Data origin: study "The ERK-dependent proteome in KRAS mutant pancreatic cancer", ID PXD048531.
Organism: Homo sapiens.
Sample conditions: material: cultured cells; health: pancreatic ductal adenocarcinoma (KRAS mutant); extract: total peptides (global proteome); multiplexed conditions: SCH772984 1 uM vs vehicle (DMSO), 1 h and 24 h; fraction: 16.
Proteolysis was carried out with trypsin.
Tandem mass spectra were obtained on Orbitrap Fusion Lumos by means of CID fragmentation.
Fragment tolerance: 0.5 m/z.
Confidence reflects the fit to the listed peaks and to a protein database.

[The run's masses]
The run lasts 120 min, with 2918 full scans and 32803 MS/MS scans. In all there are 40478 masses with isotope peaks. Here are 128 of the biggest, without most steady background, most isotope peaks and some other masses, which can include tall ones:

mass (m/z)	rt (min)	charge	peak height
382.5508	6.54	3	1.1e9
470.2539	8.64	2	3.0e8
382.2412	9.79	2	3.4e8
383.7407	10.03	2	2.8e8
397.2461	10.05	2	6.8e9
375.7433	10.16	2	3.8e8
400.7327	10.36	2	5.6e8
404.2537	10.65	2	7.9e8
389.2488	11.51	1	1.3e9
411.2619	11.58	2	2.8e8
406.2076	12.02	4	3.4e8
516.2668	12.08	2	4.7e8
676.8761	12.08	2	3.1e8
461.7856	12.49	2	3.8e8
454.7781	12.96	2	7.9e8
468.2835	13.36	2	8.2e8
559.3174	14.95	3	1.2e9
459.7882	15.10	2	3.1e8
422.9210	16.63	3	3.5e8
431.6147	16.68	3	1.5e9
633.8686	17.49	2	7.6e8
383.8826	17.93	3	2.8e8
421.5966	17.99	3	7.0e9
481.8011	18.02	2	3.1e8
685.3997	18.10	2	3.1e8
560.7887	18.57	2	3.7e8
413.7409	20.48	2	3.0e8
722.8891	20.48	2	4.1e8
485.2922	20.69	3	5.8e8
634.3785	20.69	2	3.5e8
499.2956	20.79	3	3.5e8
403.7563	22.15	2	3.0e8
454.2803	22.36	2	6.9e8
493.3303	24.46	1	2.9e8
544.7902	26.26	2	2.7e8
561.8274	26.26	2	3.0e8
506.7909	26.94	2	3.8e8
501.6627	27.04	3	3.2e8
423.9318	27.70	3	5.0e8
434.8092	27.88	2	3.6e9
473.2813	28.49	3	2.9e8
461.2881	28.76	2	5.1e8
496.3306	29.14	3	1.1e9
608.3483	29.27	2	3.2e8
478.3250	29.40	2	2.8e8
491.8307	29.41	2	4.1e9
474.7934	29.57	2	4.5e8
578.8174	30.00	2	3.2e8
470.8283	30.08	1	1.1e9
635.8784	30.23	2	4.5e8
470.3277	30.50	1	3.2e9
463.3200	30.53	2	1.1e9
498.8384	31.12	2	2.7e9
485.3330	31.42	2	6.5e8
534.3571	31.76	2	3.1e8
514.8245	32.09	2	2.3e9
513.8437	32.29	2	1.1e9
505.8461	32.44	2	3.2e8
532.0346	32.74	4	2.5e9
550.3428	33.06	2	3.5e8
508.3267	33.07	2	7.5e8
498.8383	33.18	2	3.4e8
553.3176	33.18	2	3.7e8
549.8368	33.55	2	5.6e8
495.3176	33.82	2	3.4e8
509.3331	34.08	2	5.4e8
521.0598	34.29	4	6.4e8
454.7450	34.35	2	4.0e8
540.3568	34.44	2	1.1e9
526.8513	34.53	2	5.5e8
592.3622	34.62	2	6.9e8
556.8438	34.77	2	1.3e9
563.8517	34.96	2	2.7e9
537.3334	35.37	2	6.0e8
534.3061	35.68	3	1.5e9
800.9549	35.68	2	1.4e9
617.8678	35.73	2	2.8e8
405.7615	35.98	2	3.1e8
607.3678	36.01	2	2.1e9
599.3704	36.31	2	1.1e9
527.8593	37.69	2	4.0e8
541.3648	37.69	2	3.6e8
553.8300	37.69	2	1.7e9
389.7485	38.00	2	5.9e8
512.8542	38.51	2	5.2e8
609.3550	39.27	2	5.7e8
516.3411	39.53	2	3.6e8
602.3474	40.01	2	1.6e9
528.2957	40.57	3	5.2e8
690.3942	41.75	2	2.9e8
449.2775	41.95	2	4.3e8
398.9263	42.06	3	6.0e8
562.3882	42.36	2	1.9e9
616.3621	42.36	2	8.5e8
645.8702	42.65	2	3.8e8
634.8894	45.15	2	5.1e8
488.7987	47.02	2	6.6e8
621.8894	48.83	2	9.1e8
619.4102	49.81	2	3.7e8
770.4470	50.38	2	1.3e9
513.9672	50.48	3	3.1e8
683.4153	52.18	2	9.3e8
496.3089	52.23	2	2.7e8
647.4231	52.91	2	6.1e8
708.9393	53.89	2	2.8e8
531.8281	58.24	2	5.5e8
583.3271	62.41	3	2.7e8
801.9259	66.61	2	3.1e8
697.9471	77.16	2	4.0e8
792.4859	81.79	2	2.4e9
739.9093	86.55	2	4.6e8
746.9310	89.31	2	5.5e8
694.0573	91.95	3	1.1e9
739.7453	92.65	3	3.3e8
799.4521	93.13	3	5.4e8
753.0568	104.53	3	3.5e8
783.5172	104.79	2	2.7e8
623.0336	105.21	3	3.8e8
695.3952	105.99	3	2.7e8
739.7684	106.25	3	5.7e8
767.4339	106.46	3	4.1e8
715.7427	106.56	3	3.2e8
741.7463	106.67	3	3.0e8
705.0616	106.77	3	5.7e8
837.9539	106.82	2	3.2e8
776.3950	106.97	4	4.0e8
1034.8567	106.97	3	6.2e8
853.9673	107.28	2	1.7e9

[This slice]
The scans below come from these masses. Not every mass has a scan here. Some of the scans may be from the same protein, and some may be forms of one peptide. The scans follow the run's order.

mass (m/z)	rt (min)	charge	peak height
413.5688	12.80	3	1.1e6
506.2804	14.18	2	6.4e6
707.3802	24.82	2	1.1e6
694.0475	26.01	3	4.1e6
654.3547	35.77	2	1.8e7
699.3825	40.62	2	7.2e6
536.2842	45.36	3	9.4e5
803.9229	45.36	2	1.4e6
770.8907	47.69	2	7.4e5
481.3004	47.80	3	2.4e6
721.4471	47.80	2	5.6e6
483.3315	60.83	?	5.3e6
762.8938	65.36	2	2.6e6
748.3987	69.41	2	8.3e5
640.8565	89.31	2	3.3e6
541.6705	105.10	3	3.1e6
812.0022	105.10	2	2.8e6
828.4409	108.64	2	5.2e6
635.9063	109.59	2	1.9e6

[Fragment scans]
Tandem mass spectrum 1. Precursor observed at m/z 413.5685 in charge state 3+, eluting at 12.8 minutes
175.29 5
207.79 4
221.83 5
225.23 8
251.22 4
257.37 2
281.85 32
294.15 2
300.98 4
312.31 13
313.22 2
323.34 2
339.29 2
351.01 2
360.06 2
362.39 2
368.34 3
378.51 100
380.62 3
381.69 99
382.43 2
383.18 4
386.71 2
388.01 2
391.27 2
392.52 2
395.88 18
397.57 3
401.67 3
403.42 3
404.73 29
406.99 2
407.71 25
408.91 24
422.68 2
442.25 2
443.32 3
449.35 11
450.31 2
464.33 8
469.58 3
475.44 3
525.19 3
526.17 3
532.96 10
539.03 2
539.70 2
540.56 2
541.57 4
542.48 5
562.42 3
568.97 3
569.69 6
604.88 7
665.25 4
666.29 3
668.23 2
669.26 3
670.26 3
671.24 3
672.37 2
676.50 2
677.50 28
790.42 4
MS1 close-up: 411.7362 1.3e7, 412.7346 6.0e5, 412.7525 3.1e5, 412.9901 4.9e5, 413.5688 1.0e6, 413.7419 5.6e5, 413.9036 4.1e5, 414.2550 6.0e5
Best match: [TMTpro]-GLSDIHHR, probability 0.90
Peaks accounted for: {"y_1": 175.29, "y_3++": 225.23, "y_4++": 281.85, "y_2": 312.31, "b_5++": 395.88, "precursor-H2O+++": 407.71, "y_3": 449.35, "y_3 isotope": 450.31, "b_6++": 464.33, "b_2": 475.44, "b_7++": 532.96, "y_5 or b_4": 677.50}

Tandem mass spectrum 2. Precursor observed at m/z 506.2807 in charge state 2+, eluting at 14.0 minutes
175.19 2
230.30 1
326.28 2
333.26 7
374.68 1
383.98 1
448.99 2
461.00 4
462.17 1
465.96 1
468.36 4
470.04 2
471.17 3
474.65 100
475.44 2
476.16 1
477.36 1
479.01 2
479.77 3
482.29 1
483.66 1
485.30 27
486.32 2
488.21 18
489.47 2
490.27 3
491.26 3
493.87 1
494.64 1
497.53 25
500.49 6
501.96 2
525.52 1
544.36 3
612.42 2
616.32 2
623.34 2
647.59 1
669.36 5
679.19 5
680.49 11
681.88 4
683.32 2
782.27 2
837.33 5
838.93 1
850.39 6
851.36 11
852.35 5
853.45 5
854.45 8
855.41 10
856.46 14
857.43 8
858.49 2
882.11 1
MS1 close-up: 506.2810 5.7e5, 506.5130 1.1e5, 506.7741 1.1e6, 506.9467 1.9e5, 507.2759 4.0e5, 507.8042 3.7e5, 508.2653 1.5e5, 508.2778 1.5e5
Best match: [TMTpro]-YGSGPAR, probability 0.60; alternatively something unlisted, probability 0.40
Peaks accounted for: {"b_1": 468.36, "precursor-H2O++": 497.53, "y_6": 544.36, "b_4": 669.36, "b_6": 837.33}

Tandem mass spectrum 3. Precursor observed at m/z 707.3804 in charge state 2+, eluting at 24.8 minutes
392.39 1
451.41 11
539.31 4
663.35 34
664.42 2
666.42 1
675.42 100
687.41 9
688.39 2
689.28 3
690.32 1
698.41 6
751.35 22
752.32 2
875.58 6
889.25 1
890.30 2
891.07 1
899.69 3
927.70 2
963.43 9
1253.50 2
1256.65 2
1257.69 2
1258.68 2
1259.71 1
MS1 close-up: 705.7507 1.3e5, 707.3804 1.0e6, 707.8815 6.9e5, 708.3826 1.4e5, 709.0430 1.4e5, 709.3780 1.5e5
Best match: [TMTpro]-SM[Oxidation]PDPDK[TMTpro], probability 0.98
Peaks accounted for: {"y_1": 451.41, "b_2": 539.31, "y_3": 663.35, "y_3 isotope": 664.42, "precursor-H2O++": 698.41, "b_4": 751.35, "b_4 isotope": 752.32, "y_5": 875.58, "b_6": 963.43}

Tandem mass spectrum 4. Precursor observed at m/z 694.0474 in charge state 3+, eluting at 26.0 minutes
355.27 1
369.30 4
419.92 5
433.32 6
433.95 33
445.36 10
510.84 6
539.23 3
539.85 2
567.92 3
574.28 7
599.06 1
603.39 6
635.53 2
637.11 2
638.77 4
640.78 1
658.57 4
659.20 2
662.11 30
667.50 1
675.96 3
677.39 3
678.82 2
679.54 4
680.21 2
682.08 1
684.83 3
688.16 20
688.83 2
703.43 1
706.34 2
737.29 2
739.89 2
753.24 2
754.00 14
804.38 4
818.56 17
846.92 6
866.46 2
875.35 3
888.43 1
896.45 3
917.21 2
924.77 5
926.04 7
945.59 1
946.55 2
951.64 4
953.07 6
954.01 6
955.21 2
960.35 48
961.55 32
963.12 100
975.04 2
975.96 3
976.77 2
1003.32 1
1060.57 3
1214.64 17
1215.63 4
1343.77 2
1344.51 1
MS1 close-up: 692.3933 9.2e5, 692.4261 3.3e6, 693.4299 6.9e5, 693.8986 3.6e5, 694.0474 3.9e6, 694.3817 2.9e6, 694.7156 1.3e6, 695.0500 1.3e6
Best match: [TMTpro]-K[TMTpro]EPGGGAATEEGVNR, probability 0.99
Peaks accounted for: {"b_1++": 369.30, "b_2++": 433.95, "y_4": 445.36, "b_4++": 510.84, "b_6++": 567.92, "y_5": 574.28, "b_7++": 603.39, "b_8++": 638.77, "precursor-H2O+++": 688.16, "b_10++": 754.00, "y_7": 804.38, "b_11++": 818.56, "b_12++": 846.92, "y_8": 875.35, "b_13++": 896.45, "y_13": 1214.64, "y_13 isotope": 1215.63}

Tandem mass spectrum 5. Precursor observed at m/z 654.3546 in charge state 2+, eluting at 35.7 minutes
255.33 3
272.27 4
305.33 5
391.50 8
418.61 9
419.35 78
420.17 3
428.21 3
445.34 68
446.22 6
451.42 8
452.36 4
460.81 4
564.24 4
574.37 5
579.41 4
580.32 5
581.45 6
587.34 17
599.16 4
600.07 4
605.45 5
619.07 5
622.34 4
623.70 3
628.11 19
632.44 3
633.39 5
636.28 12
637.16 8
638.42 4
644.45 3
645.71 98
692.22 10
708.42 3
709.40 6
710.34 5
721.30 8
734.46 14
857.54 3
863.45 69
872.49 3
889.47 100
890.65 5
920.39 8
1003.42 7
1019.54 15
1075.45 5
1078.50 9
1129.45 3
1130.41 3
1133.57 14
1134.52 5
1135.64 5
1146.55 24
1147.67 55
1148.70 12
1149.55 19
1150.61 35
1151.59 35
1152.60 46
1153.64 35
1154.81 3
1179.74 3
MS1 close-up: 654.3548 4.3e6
Best match: [TMTpro]-NPAFEGVNR, probability 0.99
Peaks accounted for: {"b_1": 419.35, "b_1 isotope": 420.17, "y_4-NH3": 428.21, "y_4": 445.34, "y_4 isotope": 446.22, "y_5": 574.37, "b_3": 587.34, "precursor-H2O++": 645.71, "y_6": 721.30, "b_4": 734.46, "b_5": 863.45, "y_8-NH3": 872.49, "y_8": 889.47, "y_8 isotope": 890.65, "b_6": 920.39, "b_7": 1019.54, "b_8": 1133.57, "b_8 isotope": 1134.52}

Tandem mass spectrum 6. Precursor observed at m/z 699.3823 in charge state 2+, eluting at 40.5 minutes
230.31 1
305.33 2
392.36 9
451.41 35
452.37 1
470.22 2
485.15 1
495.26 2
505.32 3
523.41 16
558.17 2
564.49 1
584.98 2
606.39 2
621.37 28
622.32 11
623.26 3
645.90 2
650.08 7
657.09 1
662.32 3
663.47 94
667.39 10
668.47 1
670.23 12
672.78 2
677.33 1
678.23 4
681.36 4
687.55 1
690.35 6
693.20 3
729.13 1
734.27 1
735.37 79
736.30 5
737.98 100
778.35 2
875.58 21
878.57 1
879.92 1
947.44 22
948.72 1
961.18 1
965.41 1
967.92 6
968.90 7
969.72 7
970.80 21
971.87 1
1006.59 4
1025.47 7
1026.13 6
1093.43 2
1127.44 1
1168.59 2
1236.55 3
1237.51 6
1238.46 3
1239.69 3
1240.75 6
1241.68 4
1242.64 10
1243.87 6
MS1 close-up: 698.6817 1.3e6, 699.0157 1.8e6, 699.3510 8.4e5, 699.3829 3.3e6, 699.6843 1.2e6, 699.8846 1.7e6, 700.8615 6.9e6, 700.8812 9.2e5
Relative to scan 3, this peptide measures about 16.00 Da lighter. Shared peaks include that scan's y_1, y_3 and y_5. Shifted by that mass: scan 3's b_2 to 523.41, b_4 to 735.37, b_6 to 947.44.
Best match: [TMTpro]-SMPDPDK[TMTpro], probability 0.98
Peaks accounted for: {"b_1": 392.36, "y_1": 451.41, "y_1 isotope": 452.37, "b_2-H2O": 505.32, "b_2": 523.41, "y_3": 663.47, "b_4": 735.37, "b_4 isotope": 736.30, "y_5": 875.58, "b_6": 947.44, "y_6": 1006.59}

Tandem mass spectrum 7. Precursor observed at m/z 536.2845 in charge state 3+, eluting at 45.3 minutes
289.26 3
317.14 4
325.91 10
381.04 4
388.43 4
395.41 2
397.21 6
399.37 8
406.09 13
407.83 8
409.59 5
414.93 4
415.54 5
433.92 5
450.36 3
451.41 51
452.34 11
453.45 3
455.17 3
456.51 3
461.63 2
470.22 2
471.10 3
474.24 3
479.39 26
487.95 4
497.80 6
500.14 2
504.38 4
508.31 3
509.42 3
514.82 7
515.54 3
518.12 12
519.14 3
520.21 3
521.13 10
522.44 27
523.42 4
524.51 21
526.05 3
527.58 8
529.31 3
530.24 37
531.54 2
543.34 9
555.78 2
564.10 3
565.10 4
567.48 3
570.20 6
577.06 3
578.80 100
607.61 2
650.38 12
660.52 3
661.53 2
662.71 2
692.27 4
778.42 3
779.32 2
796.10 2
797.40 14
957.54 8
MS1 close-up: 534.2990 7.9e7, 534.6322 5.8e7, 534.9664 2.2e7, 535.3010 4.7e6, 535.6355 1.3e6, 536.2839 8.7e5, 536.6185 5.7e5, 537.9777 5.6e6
Best match: [TMTpro]-TDEFC[Carbamidomethyl]QAK[TMTpro], probability 0.99
Peaks accounted for: {"y_3++ or b_3++": 325.91, "b_4++": 399.37, "y_4++ or b_1": 406.09, "y_1": 451.41, "y_1 isotope": 452.34, "y_5++ or b_5++": 479.39, "b_2": 521.13, "y_2": 522.44, "y_2 isotope": 523.42, "precursor-H2O+++": 530.24, "b_6++": 543.34, "b_7++": 578.80, "y_3 or b_3": 650.38, "b_4": 797.40, "y_5 or b_5": 957.54}

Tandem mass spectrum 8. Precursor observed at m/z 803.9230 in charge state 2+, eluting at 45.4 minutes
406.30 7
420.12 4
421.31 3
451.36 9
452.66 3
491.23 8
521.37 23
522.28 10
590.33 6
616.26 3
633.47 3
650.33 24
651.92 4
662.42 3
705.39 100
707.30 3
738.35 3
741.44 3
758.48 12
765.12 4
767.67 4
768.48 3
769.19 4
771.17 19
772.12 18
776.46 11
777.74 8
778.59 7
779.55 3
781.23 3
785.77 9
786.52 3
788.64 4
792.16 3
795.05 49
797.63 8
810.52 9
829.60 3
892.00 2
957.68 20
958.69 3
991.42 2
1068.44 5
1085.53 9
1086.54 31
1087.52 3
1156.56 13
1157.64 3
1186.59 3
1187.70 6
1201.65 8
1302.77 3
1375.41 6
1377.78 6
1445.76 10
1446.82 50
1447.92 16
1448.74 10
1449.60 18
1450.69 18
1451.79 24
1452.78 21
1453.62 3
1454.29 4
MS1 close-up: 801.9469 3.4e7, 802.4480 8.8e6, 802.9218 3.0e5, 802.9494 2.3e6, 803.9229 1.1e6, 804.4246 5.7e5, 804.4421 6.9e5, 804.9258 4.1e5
Best match: [TMTpro]-TDEFC[Carbamidomethyl]QAK[TMTpro], probability 0.99
Peaks accounted for: {"b_1": 406.30, "y_1": 451.36, "b_2": 521.37, "y_3-NH3": 633.47, "b_3": 650.33, "precursor-H2O++": 795.05, "y_4": 810.52, "y_5": 957.68, "y_5 isotope": 958.69, "b_6": 1085.53, "y_6": 1086.54, "y_6 isotope": 1087.52, "b_7": 1156.56, "b_7 isotope": 1157.64, "y_7": 1201.65}

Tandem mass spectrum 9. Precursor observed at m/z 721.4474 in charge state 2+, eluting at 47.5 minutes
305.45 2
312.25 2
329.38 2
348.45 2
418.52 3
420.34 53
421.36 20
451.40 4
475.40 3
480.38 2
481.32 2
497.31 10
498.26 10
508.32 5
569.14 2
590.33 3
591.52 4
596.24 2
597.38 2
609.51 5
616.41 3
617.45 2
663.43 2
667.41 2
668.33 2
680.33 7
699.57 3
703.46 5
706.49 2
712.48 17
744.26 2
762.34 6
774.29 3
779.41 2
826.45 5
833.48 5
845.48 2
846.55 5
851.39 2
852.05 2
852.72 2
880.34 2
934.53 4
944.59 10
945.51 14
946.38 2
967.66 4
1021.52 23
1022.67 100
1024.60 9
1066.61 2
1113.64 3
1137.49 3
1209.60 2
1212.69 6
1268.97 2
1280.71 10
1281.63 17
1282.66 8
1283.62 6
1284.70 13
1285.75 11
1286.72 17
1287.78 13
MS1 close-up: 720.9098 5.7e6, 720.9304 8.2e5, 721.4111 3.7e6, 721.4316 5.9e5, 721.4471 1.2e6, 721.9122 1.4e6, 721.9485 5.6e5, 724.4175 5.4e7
Best match: [TMTpro]-LGSTVATGK[TMTpro], probability 0.90
Peaks accounted for: {"y_1": 451.40, "y_2": 508.32, "y_3": 609.51, "y_4": 680.33, "precursor-H2O++": 712.48, "b_6": 833.48, "b_7": 934.53, "y_7": 967.66, "y_8": 1024.60}

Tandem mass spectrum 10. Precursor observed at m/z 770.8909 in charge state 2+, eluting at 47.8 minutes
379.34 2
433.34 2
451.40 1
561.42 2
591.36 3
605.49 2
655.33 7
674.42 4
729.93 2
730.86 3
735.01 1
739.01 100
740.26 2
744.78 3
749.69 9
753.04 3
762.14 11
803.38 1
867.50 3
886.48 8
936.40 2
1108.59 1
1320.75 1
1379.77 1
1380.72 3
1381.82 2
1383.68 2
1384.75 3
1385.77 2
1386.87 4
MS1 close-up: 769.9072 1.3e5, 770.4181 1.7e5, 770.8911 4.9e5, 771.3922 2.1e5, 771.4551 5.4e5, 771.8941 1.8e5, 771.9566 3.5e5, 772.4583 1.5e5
Best match: [TMTpro]-QQLPDM[Oxidation]EFGR, probability 0.99
Peaks accounted for: {"y_3": 379.34, "b_1": 433.34, "b_2": 561.42, "y_5": 655.33, "b_3": 674.42, "precursor-H2O++": 762.14, "y_7": 867.50, "b_5": 886.48}

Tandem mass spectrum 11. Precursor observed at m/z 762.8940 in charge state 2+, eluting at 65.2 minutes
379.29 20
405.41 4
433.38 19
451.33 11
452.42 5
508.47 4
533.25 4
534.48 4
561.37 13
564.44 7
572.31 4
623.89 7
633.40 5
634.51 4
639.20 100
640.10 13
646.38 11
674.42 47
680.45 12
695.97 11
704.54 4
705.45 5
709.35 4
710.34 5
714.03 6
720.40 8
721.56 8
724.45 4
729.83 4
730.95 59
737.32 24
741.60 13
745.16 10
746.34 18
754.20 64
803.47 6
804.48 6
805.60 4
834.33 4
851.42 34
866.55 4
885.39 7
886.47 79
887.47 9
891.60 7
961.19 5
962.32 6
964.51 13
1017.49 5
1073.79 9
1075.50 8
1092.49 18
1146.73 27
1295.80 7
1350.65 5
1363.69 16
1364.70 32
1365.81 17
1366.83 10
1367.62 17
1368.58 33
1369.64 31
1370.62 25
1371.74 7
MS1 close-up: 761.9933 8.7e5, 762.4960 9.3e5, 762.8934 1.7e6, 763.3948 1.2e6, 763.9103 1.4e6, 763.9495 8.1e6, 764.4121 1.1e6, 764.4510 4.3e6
Compared with scan 10, the neutral mass is about 15.99 Da lighter. The peaks in common include scan 10's b_1, b_2, b_3, b_5 and y_3. Moved by the same mass: scan 10's y_5 to 639.20, y_7 to 851.42.
Best match: [TMTpro]-QQLPDMEFGR, probability 0.99
Peaks accounted for: {"y_3": 379.29, "a_1": 405.41, "b_1": 433.38, "y_4": 508.47, "a_2": 533.25, "b_2": 561.37, "y_5": 639.20, "y_5 isotope": 640.10, "a_3": 646.38, "b_3": 674.42, "y_6-NH3": 737.32, "y_7-NH3": 834.33, "y_7": 851.42, "b_5": 886.47, "b_5 isotope": 887.47, "y_8": 964.51, "b_6": 1017.49, "y_9-NH3": 1075.50, "y_9": 1092.49, "b_7": 1146.73, "b_9": 1350.65}

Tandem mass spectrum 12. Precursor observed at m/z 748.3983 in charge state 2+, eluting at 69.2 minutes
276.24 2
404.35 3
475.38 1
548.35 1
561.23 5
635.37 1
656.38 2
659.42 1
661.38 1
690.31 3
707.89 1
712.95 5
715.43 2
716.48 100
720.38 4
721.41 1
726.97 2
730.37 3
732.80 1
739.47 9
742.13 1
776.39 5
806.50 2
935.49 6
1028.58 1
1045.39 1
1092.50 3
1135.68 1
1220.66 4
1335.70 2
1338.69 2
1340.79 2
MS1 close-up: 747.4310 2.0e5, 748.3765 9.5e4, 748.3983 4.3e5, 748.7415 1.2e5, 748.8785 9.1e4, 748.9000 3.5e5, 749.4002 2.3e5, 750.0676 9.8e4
Best match: [TMTpro]-VAGEDM[Oxidation]LVWR, probability 0.90
Peaks accounted for: {"b_1": 404.35, "b_4": 661.38, "y_5": 720.38, "y_5 isotope": 721.41, "precursor-H2O++": 739.47, "b_5": 776.39, "y_9": 1092.50, "b_8": 1135.68}

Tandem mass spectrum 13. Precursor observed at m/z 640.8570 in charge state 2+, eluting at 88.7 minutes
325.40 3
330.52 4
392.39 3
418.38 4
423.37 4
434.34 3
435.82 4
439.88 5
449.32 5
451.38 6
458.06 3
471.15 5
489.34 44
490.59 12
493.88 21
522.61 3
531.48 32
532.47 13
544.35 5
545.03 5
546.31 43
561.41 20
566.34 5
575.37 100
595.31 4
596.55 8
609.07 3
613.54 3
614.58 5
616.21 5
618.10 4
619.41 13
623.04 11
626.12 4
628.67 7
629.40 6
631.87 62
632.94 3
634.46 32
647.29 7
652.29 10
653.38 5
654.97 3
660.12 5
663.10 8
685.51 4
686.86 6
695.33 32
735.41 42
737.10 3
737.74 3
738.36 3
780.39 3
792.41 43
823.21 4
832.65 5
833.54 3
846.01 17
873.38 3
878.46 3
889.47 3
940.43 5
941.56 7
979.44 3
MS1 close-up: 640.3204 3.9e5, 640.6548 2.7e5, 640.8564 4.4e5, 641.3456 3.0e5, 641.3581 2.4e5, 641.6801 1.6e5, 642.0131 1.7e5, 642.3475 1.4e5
Best match: [TMTpro]-ESLTGPPYL, probability 0.98
Peaks accounted for: {"b_1": 434.34, "y_4": 489.34, "y_5": 546.31, "y_6-H2O": 629.40, "precursor-H2O++": 631.87, "b_3": 634.46, "y_6": 647.29, "b_4": 735.41, "b_5": 792.41, "b_6": 889.47}

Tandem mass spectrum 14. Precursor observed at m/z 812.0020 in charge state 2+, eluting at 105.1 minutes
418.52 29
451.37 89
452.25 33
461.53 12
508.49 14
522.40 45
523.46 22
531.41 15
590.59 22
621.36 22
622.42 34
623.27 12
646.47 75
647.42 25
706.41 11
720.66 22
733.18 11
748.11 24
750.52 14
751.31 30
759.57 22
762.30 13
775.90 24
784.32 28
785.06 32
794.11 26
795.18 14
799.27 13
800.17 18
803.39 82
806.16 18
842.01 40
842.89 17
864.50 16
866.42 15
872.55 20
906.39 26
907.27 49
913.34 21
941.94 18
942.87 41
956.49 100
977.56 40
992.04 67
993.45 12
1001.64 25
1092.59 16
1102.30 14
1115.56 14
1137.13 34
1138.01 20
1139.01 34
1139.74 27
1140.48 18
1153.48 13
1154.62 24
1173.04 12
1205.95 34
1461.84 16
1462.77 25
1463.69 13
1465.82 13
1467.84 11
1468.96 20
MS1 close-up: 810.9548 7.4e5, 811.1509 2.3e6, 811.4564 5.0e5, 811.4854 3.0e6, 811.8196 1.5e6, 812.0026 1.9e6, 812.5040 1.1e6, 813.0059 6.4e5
Best match: [TMTpro]-IIDLLENGK[TMTpro], probability 0.99
Peaks accounted for: {"y_1": 451.37, "y_1 isotope": 452.25, "y_2": 508.49, "b_2": 531.41, "y_3": 622.42, "y_3 isotope": 623.27, "b_3": 646.47, "b_3 isotope": 647.42, "y_4": 751.31, "b_4": 759.57, "precursor-H2O++": 803.39, "y_5": 864.50, "b_5": 872.55, "y_6": 977.56, "b_6": 1001.64, "y_7": 1092.59, "b_7": 1115.56, "b_8-H2O": 1154.62}

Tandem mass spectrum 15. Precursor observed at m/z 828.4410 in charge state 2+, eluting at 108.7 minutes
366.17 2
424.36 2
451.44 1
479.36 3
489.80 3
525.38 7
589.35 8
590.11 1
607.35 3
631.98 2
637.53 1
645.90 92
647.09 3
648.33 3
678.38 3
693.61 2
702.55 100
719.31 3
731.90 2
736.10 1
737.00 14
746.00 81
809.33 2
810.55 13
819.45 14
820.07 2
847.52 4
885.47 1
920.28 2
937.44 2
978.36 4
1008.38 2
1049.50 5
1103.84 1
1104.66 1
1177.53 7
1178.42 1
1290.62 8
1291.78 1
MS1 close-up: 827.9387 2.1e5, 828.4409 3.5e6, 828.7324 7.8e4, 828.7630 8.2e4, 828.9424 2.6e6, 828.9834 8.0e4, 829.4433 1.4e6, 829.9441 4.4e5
Best match: [TMTpro]-GNTAAQMAQILSF, probability 0.99
Peaks accounted for: {"y_3": 366.17, "y_4": 479.36, "y_5-H2O": 589.35, "y_5": 607.35, "b_4": 648.33, "y_6": 678.38, "b_5": 719.31, "y_7": 809.33, "precursor-H2O++": 819.45, "b_6": 847.52, "y_8": 937.44, "b_7": 978.36, "y_9": 1008.38, "b_8": 1049.50, "b_9": 1177.53, "b_9 isotope": 1178.42, "b_10": 1290.62, "b_10 isotope": 1291.78}

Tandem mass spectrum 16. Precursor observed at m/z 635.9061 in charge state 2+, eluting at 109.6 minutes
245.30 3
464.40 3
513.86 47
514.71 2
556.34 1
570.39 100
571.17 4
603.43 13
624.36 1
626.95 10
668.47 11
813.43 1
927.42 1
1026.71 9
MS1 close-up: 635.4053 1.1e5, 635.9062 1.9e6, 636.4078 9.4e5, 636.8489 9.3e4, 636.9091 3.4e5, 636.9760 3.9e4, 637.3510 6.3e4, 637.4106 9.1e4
Best match: [TMTpro]-NLAPLNVIL, probability 0.99
Peaks accounted for: {"y_2": 245.30, "b_6++": 464.40, "b_3": 603.43, "precursor-H2O++": 626.95, "y_6": 668.47, "b_5": 813.43, "b_7": 1026.71}

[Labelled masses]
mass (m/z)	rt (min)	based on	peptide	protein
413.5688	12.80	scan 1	[TMTpro]-GLSDIHHR	-
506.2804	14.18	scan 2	[TMTpro]-YGSGPAR (uncertain)	-
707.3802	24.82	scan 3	[TMTpro]-SM[Oxidation]PDPDK[TMTpro]	ARHGAP29
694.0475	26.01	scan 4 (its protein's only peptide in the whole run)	[TMTpro]-K[TMTpro]EPGGGAATEEGVNR	MASTL (rests on one peptide)
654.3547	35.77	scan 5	[TMTpro]-NPAFEGVNR	ARHGAP29
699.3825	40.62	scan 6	[TMTpro]-SMPDPDK[TMTpro]	ARHGAP29
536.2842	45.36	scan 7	[TMTpro]-TDEFC[Carbamidomethyl]QAK[TMTpro]	LEMD2
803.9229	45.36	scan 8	[TMTpro]-TDEFC[Carbamidomethyl]QAK[TMTpro]	LEMD2
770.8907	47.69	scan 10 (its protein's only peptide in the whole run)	[TMTpro]-QQLPDM[Oxidation]EFGR	PPWD1 (rests on one peptide)
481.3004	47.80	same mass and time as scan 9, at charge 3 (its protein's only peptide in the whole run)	[TMTpro]-LGSTVATGK[TMTpro]	UTP4 (rests on one peptide)
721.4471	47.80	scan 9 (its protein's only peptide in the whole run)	[TMTpro]-LGSTVATGK[TMTpro]	UTP4 (rests on one peptide)
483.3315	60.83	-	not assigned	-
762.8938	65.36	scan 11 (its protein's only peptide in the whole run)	[TMTpro]-QQLPDMEFGR	PPWD1 (rests on one peptide)
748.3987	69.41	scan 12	[TMTpro]-VAGEDM[Oxidation]LVWR	LEMD2
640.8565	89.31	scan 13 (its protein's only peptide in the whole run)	[TMTpro]-ESLTGPPYL	NAA38 (rests on one peptide)
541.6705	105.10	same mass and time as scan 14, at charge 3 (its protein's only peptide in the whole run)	[TMTpro]-IIDLLENGK[TMTpro]	PGM2L1 (rests on one peptide)
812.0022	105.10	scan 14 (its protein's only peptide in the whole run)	[TMTpro]-IIDLLENGK[TMTpro]	PGM2L1 (rests on one peptide)
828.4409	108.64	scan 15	[TMTpro]-GNTAAQMAQILSF	SERPINB6
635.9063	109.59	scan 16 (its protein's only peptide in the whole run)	[TMTpro]-NLAPLNVIL	URI1 (rests on one peptide)

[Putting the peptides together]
- Scans 3, 5 and 6: 2 peptides of Rho GTPase-activating protein 29 (ARHGAP29, Q52LW3). These scans cover residues 1050-1058 and 1205-1211 of its 1261 residues.
- Scans 7, 8 and 12: 2 peptides of LEM domain-containing protein 2 (LEMD2, Q8NC56). These scans cover residues 257-264 and 482-491 of its 503 residues.